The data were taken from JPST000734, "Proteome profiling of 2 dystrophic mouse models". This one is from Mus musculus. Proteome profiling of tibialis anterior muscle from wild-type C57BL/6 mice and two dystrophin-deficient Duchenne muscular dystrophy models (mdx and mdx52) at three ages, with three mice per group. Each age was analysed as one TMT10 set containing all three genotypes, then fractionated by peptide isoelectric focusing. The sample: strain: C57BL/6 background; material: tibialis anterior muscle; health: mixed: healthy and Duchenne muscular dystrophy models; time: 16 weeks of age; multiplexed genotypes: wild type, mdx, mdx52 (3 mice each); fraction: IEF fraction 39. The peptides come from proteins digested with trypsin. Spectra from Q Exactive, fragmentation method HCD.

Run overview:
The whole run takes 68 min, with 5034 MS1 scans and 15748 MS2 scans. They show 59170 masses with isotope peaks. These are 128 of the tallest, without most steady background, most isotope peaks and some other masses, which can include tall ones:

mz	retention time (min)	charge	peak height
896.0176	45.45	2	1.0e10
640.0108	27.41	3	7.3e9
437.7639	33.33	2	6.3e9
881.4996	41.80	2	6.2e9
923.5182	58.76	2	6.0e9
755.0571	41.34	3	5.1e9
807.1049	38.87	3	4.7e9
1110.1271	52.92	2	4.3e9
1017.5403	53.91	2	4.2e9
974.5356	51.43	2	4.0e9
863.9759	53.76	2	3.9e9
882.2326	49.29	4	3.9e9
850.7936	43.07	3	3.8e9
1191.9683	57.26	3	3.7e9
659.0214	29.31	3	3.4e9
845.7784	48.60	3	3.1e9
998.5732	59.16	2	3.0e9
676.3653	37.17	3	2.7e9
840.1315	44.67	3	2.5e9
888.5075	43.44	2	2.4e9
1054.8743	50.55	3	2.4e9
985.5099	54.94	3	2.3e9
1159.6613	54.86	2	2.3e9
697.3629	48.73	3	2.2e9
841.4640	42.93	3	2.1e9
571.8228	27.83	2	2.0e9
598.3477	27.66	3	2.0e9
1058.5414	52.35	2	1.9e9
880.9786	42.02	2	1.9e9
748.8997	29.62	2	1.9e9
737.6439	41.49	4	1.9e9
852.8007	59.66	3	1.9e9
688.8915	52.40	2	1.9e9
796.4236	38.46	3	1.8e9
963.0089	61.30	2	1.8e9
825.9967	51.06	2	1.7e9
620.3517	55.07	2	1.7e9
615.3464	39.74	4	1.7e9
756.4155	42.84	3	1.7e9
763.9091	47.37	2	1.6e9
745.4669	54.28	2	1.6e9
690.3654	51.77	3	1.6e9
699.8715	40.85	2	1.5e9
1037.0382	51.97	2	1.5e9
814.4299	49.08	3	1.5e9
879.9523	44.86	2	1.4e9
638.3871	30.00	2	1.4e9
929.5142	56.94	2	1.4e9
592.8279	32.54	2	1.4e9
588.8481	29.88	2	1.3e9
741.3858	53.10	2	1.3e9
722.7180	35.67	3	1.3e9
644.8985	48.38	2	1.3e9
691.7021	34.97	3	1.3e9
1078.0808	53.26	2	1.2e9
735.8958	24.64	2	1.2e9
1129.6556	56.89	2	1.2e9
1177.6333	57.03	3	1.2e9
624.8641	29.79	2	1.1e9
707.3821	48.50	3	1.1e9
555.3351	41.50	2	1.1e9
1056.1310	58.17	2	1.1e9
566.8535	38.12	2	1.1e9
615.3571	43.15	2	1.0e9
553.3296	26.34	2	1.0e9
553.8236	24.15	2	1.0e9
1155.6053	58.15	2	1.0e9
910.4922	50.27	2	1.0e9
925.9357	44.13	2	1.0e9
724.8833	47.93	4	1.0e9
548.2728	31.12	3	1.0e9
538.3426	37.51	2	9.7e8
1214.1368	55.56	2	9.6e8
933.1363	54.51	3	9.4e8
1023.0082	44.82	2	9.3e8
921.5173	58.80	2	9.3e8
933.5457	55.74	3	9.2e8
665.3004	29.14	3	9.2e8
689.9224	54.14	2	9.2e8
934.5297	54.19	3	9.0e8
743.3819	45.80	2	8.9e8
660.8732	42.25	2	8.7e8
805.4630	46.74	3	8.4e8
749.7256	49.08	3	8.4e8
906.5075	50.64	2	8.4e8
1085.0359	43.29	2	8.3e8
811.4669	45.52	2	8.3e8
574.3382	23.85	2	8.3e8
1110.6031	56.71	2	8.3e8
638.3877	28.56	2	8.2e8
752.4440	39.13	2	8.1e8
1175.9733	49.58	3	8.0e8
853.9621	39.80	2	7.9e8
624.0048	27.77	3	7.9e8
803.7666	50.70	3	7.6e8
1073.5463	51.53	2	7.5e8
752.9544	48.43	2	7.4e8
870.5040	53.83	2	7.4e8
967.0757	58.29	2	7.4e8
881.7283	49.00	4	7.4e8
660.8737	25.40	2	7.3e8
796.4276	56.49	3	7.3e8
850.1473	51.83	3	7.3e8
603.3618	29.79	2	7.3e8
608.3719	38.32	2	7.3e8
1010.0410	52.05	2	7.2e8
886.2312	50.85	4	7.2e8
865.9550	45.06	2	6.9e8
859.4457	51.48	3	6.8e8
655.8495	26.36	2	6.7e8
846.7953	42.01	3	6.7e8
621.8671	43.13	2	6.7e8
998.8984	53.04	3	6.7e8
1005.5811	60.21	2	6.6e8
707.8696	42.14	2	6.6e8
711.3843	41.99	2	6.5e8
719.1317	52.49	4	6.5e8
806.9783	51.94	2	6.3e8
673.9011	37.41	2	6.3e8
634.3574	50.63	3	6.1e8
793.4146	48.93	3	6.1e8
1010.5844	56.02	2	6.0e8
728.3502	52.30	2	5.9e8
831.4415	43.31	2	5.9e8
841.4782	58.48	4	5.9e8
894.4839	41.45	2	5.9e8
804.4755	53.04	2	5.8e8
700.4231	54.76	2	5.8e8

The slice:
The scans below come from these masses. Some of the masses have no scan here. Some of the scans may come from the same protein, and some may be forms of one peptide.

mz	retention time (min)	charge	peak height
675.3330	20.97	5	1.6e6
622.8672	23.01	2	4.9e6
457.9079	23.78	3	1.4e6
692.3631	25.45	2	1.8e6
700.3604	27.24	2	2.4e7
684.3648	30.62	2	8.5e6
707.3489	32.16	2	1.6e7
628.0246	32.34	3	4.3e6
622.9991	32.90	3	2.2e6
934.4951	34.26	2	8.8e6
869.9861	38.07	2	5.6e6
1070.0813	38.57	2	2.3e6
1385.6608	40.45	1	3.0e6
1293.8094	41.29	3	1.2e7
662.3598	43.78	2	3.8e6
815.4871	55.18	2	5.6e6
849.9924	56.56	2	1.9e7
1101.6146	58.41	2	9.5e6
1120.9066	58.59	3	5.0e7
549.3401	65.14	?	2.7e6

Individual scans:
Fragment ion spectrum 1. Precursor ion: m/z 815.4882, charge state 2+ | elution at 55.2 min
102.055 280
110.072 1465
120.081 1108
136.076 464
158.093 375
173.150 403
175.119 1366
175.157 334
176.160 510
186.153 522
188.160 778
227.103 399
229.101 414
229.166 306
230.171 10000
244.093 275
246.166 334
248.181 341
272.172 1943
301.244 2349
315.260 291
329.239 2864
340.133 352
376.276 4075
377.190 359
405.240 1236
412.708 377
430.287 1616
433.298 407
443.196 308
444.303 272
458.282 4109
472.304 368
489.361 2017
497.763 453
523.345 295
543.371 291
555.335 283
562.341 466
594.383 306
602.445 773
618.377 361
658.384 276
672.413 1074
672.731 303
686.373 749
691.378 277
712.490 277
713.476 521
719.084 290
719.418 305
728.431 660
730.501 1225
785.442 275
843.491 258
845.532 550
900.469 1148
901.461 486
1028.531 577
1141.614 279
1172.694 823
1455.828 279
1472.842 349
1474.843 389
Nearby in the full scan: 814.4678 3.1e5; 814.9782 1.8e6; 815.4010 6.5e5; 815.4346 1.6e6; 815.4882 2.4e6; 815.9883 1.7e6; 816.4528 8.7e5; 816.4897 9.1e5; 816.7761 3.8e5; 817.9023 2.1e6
Sequences that fit: {"(tmt)-VEPMVDQLLK(tmt)": "99%"}
Interpreted peaks: y1 376.276, y2 489.361, y3 602.445, y4 730.501, y5 845.532, y8 1172.694, b1 329.239, b2 458.282, b3 555.335, b4 686.373, b5 785.442, b6 900.469, b7 1028.531, b8 1141.614, y4-H2O 712.490, y4-NH3 713.476, a1 301.244, a2 430.287, a4 658.384, int EP 227.103, int PM 229.101, int DQ 244.093, int PMVD 443.196, imm(E) 102.055, cleaved tag 230.171

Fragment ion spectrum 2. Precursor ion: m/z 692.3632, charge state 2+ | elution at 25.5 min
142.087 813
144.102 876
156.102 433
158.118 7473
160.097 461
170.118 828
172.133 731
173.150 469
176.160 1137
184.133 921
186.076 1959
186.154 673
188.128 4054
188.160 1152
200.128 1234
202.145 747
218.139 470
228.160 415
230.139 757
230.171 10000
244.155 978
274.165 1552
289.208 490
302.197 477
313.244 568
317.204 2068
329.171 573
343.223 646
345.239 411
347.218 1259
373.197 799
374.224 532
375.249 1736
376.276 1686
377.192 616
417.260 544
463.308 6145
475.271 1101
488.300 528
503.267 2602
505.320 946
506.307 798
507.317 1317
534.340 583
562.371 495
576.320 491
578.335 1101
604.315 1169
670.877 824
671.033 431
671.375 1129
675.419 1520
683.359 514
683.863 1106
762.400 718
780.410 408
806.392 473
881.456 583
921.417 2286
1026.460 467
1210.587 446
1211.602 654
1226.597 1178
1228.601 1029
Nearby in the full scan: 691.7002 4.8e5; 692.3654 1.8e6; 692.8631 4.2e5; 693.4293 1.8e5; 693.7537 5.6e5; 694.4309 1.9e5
Sequences that fit: {"(tmt)-SGETW(ox)DSK(tmt)": "90%"}
Interpreted peaks: y1 376.276, y2 463.308, y3 578.335, y4 780.410, y5 881.456, b1 317.204, b2 374.224, b3 503.267, b4 604.315, b5 806.392, b6 921.417, y4-H2O 762.400, a1 289.208, a3 475.271, a4 576.320, p-H2O++ 683.359, cleaved tag 230.171

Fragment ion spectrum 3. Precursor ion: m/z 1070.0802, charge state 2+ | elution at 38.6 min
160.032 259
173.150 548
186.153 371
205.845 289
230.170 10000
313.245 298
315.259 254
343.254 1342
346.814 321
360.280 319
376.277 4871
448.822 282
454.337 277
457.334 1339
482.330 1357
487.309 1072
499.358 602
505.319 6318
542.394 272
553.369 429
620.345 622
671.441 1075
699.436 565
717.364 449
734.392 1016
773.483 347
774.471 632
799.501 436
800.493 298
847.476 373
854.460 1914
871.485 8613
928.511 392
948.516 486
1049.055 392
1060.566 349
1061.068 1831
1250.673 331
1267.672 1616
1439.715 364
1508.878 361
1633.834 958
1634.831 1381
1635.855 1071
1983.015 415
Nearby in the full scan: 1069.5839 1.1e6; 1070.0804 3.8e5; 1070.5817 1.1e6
Sequences that fit: {"(tmt)-LRAEGDGVYTLNDEK(tmt) isolated at M+1": "99%"}
Interpreted peaks: y1 376.277, y2 505.319, y3 620.345, y4 734.392, y5 847.476, y6 948.516, y9 1267.672, y11 1439.715, b1 343.254, b2 499.358, b4 699.436, b6 871.485, b7 928.511, b13 1633.834, y2-H2O 487.309, y4-NH3 717.364, b2-NH3 482.330, b3-NH3 553.369, b6-NH3 854.460, a1 315.259, a3 542.394, a4 671.441, p-H2O++ 1060.566, p-NH3++ 1061.068, cleaved tag 230.170, b13 iso1 1634.831

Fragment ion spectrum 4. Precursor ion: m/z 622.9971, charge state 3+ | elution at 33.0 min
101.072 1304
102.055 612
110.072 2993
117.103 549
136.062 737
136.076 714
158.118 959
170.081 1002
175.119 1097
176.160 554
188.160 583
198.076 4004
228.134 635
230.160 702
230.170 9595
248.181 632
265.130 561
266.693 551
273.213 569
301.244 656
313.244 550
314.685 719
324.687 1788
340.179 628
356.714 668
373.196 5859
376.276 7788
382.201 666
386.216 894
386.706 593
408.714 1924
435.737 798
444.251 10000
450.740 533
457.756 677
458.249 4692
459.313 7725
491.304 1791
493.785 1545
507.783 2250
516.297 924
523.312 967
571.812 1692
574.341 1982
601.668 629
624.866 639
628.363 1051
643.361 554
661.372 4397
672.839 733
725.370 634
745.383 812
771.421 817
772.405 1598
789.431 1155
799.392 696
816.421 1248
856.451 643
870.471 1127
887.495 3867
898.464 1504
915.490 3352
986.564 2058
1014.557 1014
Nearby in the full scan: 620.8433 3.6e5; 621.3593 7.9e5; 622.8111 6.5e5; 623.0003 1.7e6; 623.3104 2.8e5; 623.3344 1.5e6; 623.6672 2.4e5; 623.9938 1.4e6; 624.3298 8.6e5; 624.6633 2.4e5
Sequences that fit: {"(tmt)-RFDD(-h2o)AVVQSDM(ox)K(tmt)": "85%"}
Interpreted peaks: y1 376.276, y2 523.312, y4 725.370, b3++ 324.687, b4 745.383, b4++ 373.196, b5 816.421, b5++ 408.714, b6 915.490, b6++ 458.249, b7 1014.557, b7++ 507.783, b8++ 571.812, b10++ 672.839, y2-CH4SO 459.313, y3-CH4SO 574.341, y4-CH4SO 661.372, y5-CH4SO 789.431, b5-NH3 799.392, b6-NH3 898.464, a6 887.495, a7 986.564, p-CH4SO+++ 601.668, imm(Q) 101.072, cleaved tag 230.170

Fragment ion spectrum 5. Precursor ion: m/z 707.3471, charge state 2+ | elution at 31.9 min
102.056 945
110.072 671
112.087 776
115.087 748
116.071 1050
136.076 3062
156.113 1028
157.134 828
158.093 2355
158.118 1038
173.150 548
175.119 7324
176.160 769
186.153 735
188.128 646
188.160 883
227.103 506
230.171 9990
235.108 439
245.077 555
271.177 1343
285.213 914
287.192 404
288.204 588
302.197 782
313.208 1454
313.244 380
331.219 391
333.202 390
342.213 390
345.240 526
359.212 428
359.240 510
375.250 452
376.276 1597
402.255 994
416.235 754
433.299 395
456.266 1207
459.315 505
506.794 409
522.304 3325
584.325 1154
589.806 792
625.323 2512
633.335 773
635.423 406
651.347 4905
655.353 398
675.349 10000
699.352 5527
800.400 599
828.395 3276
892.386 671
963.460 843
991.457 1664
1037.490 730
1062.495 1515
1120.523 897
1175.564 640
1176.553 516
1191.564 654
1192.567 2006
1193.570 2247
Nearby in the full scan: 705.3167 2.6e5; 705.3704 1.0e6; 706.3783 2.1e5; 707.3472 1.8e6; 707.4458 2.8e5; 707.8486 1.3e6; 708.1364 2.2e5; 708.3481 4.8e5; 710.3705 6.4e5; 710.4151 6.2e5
Sequences that fit: {"(tmt)-M(ox)E(me)QDEYALR": "75%", "(tmt)-M(ox)EQD(me)EYALR": "15%"}
The fragments leave the site open.
Interpreted peaks for the first candidate: y1 175.119, y2 288.204, y3 359.240, y4 522.304, y5 651.347, y8 1037.490, b5 892.386, y1-NH3 158.093, y2-NH3 271.177, y3-NH3 342.213, y5-H2O 633.335, b2-CH4SO 456.266, b3-CH4SO 584.325, b4-CH4SO 699.352, b5-CH4SO 828.395, b6-CH4SO 991.457, b7-CH4SO 1062.495, p-CH4SO++ 675.349, imm(E) 102.056, imm(R-NH3) 112.087, imm(Y) 136.076, cleaved tag 230.171

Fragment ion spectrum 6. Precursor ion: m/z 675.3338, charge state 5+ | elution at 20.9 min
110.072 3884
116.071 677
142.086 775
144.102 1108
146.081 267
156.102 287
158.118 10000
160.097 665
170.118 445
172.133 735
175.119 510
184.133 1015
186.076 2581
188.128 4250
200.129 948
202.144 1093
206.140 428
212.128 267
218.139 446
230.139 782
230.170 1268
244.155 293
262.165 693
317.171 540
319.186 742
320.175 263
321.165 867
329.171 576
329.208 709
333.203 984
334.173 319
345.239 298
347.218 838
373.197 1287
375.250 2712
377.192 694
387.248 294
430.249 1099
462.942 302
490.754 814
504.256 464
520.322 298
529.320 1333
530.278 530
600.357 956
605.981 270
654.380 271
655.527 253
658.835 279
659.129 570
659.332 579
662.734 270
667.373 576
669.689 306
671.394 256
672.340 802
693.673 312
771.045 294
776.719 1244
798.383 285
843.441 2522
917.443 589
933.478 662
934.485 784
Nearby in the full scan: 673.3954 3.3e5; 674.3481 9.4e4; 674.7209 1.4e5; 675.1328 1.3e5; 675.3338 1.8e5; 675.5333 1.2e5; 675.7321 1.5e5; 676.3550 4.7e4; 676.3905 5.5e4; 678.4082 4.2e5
Sequences that fit: {"(tmt)-AEVAAGDHPTDAEM(ox)K(tmt)GERN(deam)NVAENQSR isolated at M+1": "75%"}
Interpreted peaks: y1 175.119, y4 504.256, y8 917.443, y16+++ 693.673, b2 430.249, b3 529.320, b4 600.357, b5 671.394, b7 843.441, b8++ 490.754, b9-H2O++ 530.278, imm(H) 110.072, cleaved tag 230.170

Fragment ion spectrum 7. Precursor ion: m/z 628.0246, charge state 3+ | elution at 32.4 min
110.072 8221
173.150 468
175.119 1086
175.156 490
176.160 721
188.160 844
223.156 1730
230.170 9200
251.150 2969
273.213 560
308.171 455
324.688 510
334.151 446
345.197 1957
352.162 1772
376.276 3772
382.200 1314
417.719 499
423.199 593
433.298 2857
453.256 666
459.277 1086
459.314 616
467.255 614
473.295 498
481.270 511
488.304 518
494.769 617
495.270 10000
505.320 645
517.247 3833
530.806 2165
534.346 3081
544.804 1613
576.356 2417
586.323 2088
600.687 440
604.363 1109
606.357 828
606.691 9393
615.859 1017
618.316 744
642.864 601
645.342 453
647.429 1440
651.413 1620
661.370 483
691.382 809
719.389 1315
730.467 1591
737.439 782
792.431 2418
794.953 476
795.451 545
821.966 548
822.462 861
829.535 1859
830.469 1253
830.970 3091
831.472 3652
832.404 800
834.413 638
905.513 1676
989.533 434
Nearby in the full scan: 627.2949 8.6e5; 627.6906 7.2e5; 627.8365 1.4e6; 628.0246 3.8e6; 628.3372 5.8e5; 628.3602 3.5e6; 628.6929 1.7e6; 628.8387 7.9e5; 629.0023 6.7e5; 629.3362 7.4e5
Sequences that fit: {"(tmt)-DGDK(tmt)DVM(ox)ITGK(tmt)": "99%"}
Interpreted peaks: y1 376.276, y2 433.298, y3 534.346, y4 647.429, b1 345.197, b3 517.247, b5 989.533, b5++ 495.270, b6++ 544.804, b7++ 618.316, y5-CH4SO 730.467, y6-CH4SO 829.535, p-CH4SO+++ 606.691, int GDK(tmt)D 645.342, cleaved tag 230.170

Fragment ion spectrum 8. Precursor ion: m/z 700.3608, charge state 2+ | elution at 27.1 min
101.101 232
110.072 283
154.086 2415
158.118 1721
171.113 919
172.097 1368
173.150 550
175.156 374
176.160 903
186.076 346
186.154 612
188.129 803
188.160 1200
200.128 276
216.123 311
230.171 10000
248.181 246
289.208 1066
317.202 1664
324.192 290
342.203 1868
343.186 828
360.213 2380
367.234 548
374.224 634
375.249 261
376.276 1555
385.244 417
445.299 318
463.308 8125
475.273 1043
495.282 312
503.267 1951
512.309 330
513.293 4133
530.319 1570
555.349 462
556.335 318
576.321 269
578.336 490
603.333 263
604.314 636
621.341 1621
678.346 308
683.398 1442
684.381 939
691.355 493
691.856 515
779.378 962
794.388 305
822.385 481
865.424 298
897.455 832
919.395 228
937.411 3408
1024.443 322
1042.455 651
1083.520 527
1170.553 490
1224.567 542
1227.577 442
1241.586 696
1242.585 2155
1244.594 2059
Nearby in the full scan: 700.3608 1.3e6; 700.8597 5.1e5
Against scan 2, this peptide measures about 16.00 Da heavier. Shared peaks include that scan's b1, b2, b3, b4, y1, y2 and y3. Moved by the same mass: scan 2's b5 to 822.385, b6 to 937.411, y5 to 897.455.
Sequences that fit: {"(tmt)-SGETW(diox)DSK(tmt)": "90%"}
Interpreted peaks: y1 376.276, y2 463.308, y3 578.336, y5 897.455, y7 1083.520, b1 317.202, b2 374.224, b3 503.267, b4 604.314, b5 822.385, b6 937.411, b7 1024.443, y2-H2O 445.299, y4-NH3 779.378, b6-H2O 919.395, a1 289.208, a3 475.273, a4 576.321, a5 794.388, p-H2O++ 691.355, cleaved tag 230.171, p-H2O++ iso1 691.856

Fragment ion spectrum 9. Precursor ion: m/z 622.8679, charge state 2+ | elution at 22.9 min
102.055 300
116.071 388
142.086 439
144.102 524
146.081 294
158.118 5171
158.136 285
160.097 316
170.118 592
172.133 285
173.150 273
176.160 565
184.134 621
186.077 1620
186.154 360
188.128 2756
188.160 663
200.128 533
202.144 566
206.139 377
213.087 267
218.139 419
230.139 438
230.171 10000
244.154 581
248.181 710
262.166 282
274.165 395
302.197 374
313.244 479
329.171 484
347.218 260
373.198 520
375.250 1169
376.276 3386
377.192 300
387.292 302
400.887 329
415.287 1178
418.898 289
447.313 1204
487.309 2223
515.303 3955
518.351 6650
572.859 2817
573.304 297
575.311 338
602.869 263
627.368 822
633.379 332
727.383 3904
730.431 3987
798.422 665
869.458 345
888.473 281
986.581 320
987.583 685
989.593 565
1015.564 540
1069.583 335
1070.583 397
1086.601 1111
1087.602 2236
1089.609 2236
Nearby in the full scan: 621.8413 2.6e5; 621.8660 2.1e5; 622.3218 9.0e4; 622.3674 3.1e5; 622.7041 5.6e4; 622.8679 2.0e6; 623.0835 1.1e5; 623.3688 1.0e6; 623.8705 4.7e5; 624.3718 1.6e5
Sequences that fit: {"(tmt)-GK(succ)PDAAK(tmt)": "90%"}
Interpreted peaks: y1 376.276, y2 447.313, y3 518.351, y4 633.379, y5 730.431, b2 515.303, b4 727.383, b5 798.422, b6 869.458, a2 487.309, cleaved tag 230.171

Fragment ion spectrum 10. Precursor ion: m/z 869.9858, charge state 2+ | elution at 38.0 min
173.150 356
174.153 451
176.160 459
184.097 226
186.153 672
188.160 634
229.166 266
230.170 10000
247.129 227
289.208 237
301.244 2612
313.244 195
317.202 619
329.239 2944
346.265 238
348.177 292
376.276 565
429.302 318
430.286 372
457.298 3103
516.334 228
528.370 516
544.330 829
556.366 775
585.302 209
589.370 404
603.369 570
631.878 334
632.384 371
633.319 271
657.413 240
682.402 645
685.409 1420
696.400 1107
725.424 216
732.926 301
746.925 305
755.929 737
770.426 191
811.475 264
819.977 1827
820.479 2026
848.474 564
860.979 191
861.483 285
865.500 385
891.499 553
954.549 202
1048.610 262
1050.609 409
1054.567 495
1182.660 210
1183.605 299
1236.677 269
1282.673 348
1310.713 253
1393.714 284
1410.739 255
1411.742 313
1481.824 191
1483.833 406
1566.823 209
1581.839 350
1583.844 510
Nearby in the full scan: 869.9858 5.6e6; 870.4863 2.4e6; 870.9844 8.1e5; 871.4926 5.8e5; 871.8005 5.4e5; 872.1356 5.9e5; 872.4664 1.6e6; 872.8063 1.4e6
Sequences that fit: {"(tmt)-VQVEYK(succ)GETK(tmt)": "85%"}
Interpreted peaks: y1 376.276, y5 891.499, y6 1054.567, y7 1183.605, y8 1282.673, y9 1410.739, b1 329.239, b2 457.298, b3 556.366, b4 685.409, b5 848.474, y9-NH3 1393.714, a1 301.244, a2 429.302, a3 528.370, a4 657.413, a5 820.479, p-H2O++ 860.979, cleaved tag 230.170, p-H2O++ iso1 861.483, y9 iso1 1411.742

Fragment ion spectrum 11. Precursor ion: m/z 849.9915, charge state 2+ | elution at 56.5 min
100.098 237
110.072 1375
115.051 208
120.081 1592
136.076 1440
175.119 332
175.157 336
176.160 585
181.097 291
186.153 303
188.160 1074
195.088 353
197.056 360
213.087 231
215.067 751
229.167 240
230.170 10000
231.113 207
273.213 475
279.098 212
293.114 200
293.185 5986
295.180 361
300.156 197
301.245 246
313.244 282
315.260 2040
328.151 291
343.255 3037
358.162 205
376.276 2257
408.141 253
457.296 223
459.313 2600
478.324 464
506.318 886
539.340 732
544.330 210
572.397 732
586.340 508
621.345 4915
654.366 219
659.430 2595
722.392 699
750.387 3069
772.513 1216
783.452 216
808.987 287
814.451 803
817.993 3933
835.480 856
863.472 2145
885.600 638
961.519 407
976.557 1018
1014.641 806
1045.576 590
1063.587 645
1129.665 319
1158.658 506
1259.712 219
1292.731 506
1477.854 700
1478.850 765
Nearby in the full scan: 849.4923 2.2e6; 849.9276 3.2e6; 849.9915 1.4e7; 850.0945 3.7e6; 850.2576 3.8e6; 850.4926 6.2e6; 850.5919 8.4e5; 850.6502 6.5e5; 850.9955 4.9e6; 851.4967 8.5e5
Sequences that fit: {"(tmt)-LYDEIISLM(ox)K(tmt)": "99%"}
Interpreted peaks: y1 376.276, b1 343.255, b2 506.318, b3 621.345, b4 750.387, b5 863.472, b6 976.557, b7 1063.587, y2-CH4SO 459.313, y3-CH4SO 572.397, y4-CH4SO 659.430, y5-CH4SO 772.513, y6-CH4SO 885.600, y7-CH4SO 1014.641, y8-CH4SO 1129.665, y9-CH4SO 1292.731, b7-H2O 1045.576, b8-H2O 1158.658, b9-CH4SO 1259.712, a1 315.260, a2 478.324, a4 722.392, a5 835.480, p-CH4SO++ 817.993, int DEI 358.162, int YDE 408.141, imm(Y) 136.076, cleaved tag 230.170

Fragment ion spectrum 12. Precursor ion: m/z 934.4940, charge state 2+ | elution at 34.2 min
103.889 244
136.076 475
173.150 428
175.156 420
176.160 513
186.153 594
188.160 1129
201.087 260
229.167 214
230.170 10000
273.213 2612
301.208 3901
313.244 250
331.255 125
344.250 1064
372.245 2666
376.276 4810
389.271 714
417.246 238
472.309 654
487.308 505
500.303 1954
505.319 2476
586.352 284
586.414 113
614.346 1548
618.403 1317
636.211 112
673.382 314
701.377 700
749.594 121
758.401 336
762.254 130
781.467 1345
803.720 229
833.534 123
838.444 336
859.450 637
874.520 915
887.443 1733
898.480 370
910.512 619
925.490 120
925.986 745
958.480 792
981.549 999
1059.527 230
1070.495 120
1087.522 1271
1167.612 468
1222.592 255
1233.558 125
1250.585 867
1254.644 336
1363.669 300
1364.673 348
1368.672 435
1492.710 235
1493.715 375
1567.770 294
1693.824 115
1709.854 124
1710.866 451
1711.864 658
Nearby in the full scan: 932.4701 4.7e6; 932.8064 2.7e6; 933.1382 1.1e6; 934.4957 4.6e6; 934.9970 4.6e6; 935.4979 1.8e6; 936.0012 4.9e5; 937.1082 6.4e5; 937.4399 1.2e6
Sequences that fit: {"(tmt)-AAQNSGEAEYIEK(tmt)": "99%"}
Interpreted peaks: y1 376.276, y2 505.319, y3 618.403, y4 781.467, y5 910.512, y6 981.549, y8 1167.612, y9 1254.644, y12 1567.770, b1 301.208, b2 372.245, b3 500.303, b4 614.346, b5 701.377, b6 758.401, b7 887.443, b8 958.480, b9 1087.522, b10 1250.585, b11 1363.669, b12 1492.710, y2-H2O 487.308, b9-NH3 1070.495, b10-NH3 1233.558, a1 273.213, a2 344.250, a3 472.309, a4 586.352, a5 673.382, a7 859.450, a9 1059.527, a10 1222.592, p-H2O++ 925.490, p-NH3++ 925.986, int EA 201.087, imm(Y) 136.076, cleaved tag 230.170, b11 iso1 1364.673, b12 iso1 1493.715

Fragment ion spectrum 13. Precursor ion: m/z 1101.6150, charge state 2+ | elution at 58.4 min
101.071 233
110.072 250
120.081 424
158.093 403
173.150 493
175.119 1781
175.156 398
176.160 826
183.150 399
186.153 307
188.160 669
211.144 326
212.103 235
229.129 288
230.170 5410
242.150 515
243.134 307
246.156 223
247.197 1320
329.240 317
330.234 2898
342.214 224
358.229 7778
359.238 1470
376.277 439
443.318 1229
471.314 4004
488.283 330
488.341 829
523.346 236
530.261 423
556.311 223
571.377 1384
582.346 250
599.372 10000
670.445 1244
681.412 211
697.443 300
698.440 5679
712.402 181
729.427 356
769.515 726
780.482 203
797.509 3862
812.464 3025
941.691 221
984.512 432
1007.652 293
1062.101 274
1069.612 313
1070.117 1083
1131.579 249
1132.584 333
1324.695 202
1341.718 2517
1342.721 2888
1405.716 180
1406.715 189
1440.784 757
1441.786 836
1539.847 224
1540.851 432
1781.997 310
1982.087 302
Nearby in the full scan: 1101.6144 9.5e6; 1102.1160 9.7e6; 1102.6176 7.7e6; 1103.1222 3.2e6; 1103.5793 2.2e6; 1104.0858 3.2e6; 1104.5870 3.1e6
Sequences that fit: {"(tmt)-QLQVVPLFGDM(ox)QIELAR": "99%"}
Interpreted peaks: y1 175.119, y2 246.156, y3 359.238, y4 488.283, y6 729.427, y12 1405.716, b1 358.229, b2 471.314, b3 599.372, b4 698.440, b5 797.509, b7 1007.652, y1-NH3 158.093, y2-NH3 229.129, y3-NH3 342.214, y6-NH3 712.402, y7-CH4SO 812.464, y9-CH4SO 984.512, y10-CH4SO 1131.579, y12-CH4SO 1341.718, y13-CH4SO 1440.784, y14-CH4SO 1539.847, b3-NH3 582.346, b4-NH3 681.412, b5-NH3 780.482, a1 330.234, a2 443.318, a3 571.377, a4 670.445, a5 769.515, p-CH4SO++ 1069.612, int PL-CO 183.150, int PL 211.144, int LQ 242.150, int IE 243.134, int PLFGD 530.261, imm(Q) 101.071, imm(F) 120.081, cleaved tag 230.170, y10-CH4SO iso1 1132.584, y12-CH4SO iso1 1342.721, y12 iso1 1406.715, y13-CH4SO iso1 1441.786

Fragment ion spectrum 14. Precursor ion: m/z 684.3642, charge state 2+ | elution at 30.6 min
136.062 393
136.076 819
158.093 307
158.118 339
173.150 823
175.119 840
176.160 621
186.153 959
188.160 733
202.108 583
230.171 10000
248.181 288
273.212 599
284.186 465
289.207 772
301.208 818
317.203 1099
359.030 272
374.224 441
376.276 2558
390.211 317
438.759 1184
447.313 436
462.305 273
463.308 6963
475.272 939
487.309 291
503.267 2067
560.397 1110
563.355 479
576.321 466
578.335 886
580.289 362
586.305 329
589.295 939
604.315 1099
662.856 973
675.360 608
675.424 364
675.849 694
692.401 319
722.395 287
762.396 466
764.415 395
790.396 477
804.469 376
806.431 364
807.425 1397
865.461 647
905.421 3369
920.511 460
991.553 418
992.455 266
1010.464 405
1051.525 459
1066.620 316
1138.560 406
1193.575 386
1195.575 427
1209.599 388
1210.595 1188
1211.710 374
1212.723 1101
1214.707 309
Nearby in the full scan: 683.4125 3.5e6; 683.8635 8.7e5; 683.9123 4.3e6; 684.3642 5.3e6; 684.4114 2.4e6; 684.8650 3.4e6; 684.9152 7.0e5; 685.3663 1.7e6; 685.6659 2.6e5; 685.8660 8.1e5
Against scan 2, the neutral mass is about 16.00 Da lighter. Shared peaks include scan 2's b1, b2, b3, b4, y1, y2 and y3. Shifted by that mass: that scan's b5 to 790.396, b6 to 905.421, y4 to 764.415, y5 to 865.461.
Sequences that fit: {"(tmt)-SGETWDSK(tmt)": "99%"}
Interpreted peaks: y1 376.276, y2 463.308, y3 578.335, y4 764.415, y5 865.461, y7 1051.525, b1 317.203, b2 374.224, b3 503.267, b4 604.315, b5 790.396, b6 905.421, b7 992.455, b4-H2O 586.305, a1 289.207, a3 475.272, a4 576.321, a5 762.396, p-H2O++ 675.360, p-NH3++ 675.849, cleaved tag 230.171

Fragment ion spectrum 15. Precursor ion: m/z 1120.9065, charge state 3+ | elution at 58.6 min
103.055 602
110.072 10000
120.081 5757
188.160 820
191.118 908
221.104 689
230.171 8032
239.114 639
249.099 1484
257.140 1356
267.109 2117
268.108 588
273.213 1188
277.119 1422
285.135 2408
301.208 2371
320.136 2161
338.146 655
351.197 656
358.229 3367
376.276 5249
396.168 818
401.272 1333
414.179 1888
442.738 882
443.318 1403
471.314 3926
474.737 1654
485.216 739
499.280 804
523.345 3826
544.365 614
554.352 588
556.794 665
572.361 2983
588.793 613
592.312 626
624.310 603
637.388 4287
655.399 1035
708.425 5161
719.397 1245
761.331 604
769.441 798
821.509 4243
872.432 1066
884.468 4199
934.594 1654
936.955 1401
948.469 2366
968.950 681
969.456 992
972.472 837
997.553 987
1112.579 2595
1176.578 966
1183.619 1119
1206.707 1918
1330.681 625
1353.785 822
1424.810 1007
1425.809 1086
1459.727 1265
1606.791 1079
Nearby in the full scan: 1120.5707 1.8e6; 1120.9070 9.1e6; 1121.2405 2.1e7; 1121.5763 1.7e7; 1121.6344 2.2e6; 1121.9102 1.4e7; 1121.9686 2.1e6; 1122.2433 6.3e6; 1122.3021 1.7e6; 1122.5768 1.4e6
Sequences that fit: {"(tmt)-AGLTM(ox)NDIDAFEFHEAFSGQILANFK(tmt)": "99%"}
Interpreted peaks: y1 376.276, y2 523.345, y3 637.388, y4 708.425, y5 821.509, y6 934.594, y9 1206.707, y10 1353.785, y11 1424.810, b1 301.208, b2 358.229, b3 471.314, b4 572.361, b5 719.397, b7 948.469, b9 1176.578, b15++ 968.950, b4-H2O 554.352, b5-CH4SO 655.399, b6-CH4SO 769.441, b7-CH4SO 884.468, b8-CH4SO 997.553, b9-CH4SO 1112.579, b10-CH4SO 1183.619, b11-CH4SO 1330.681, b12-CH4SO 1459.727, b13-CH4SO 1606.791, a1 273.213, a3 443.318, a4 544.365, int HE-CO 239.114, int HE-H2O 249.099, int FH-CO 257.140, int HE 267.109, int FE 277.119, int FH 285.135, int HEA-H2O 320.136, int HEA 338.146, int EFH-H2O 396.168, int EFH 414.179, int FHEA 485.216, imm(H) 110.072, imm(F) 120.081, cleaved tag 230.171, b15++ iso1 969.456, y11 iso1 1425.809

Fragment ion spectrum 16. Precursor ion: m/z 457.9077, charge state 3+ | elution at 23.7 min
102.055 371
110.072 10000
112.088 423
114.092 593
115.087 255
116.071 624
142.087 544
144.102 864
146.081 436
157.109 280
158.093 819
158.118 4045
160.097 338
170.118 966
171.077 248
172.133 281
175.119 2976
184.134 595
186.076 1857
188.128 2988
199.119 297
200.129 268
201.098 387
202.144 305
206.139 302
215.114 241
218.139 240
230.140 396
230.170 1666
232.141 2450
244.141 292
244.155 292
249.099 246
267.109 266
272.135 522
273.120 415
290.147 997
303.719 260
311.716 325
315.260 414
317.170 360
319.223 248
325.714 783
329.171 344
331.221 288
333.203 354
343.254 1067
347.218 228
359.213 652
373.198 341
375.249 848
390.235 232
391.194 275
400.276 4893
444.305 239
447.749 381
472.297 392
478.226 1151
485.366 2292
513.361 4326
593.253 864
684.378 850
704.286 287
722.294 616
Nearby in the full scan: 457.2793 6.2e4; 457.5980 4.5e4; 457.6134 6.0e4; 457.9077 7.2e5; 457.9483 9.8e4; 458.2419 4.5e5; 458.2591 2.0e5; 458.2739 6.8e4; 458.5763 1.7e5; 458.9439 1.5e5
Sequences that fit: {"(tmt)-LGIHEDSTN(deam)R": "99%"}
Interpreted peaks: y1 175.119, y2 290.147, y3 391.194, y4 478.226, y5 593.253, y6 722.294, b1 343.254, b2 400.276, b3 513.361, b4++ 325.714, b5++ 390.235, b6++ 447.749, y1-H2O 157.109, y1-NH3 158.093, y2-H2O 272.135, y2-NH3 273.120, y6-H2O 704.286, a1 315.260, a3 485.366, int HE-H2O 249.099, int HE 267.109, imm(E) 102.055, imm(H) 110.072, imm(R-NH3) 112.088, cleaved tag 230.170

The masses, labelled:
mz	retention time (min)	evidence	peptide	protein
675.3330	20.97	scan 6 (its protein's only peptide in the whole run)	(tmt)-AEVAAGDHPTDAEM(ox)K(tmt)GERN(deam)NVAENQSR isolated at M+1 (uncertain)	Fkbp4, if the peptide is right (rests on one peptide)
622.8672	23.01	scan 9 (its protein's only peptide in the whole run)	(tmt)-GK(succ)PDAAK(tmt)	Hmgb1 (rests on one peptide)
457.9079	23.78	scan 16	(tmt)-LGIHEDSTN(deam)R	Hsp90ab1
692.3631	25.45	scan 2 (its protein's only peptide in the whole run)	(tmt)-SGETW(ox)DSK(tmt)	Dpp3 (rests on one peptide)
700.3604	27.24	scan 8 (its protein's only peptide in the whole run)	(tmt)-SGETW(diox)DSK(tmt)	Dpp3 (rests on one peptide)
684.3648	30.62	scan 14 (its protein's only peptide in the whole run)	(tmt)-SGETWDSK(tmt)	Dpp3 (rests on one peptide)
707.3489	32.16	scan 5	(tmt)-M(ox)E(me)QDEYALR (site uncertain)	Hadhb
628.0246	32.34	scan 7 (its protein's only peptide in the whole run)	(tmt)-DGDK(tmt)DVM(ox)ITGK(tmt)	Plxnb2 (rests on one peptide)
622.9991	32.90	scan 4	(tmt)-RFDD(-h2o)AVVQSDM(ox)K(tmt)	Hspa8
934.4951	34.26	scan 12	(tmt)-AAQNSGEAEYIEK(tmt)	Lamb1
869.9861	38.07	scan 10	(tmt)-VQVEYK(succ)GETK(tmt)	Hspa8
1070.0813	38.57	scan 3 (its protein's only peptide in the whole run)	(tmt)-LRAEGDGVYTLNDEK(tmt) isolated at M+1	Hp (rests on one peptide)
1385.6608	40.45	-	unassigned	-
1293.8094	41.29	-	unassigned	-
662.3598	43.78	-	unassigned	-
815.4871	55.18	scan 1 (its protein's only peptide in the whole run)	(tmt)-VEPMVDQLLK(tmt)	Iars1 (rests on one peptide)
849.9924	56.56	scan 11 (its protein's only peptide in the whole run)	(tmt)-LYDEIISLM(ox)K(tmt)	Lipa (rests on one peptide)
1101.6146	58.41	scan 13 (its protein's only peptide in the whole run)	(tmt)-QLQVVPLFGDM(ox)QIELAR	Cyfip1 (or a close relative) (rests on one peptide)
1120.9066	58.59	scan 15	(tmt)-AGLTM(ox)NDIDAFEFHEAFSGQILANFK(tmt)	Hadhb
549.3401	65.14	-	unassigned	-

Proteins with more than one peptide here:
- Scans 4 and 10: 2 peptides of Heat shock cognate 71 kDa protein (Hspa8, P63017). These scans cover residues 77-88 and 103-112 of its 646 residues.
- Scans 5 and 15: 2 peptides of Trifunctional enzyme subunit beta, mitochondrial (Hadhb, Q99JY0). These scans cover residues 240-248 and 367-392 of its 475 residues.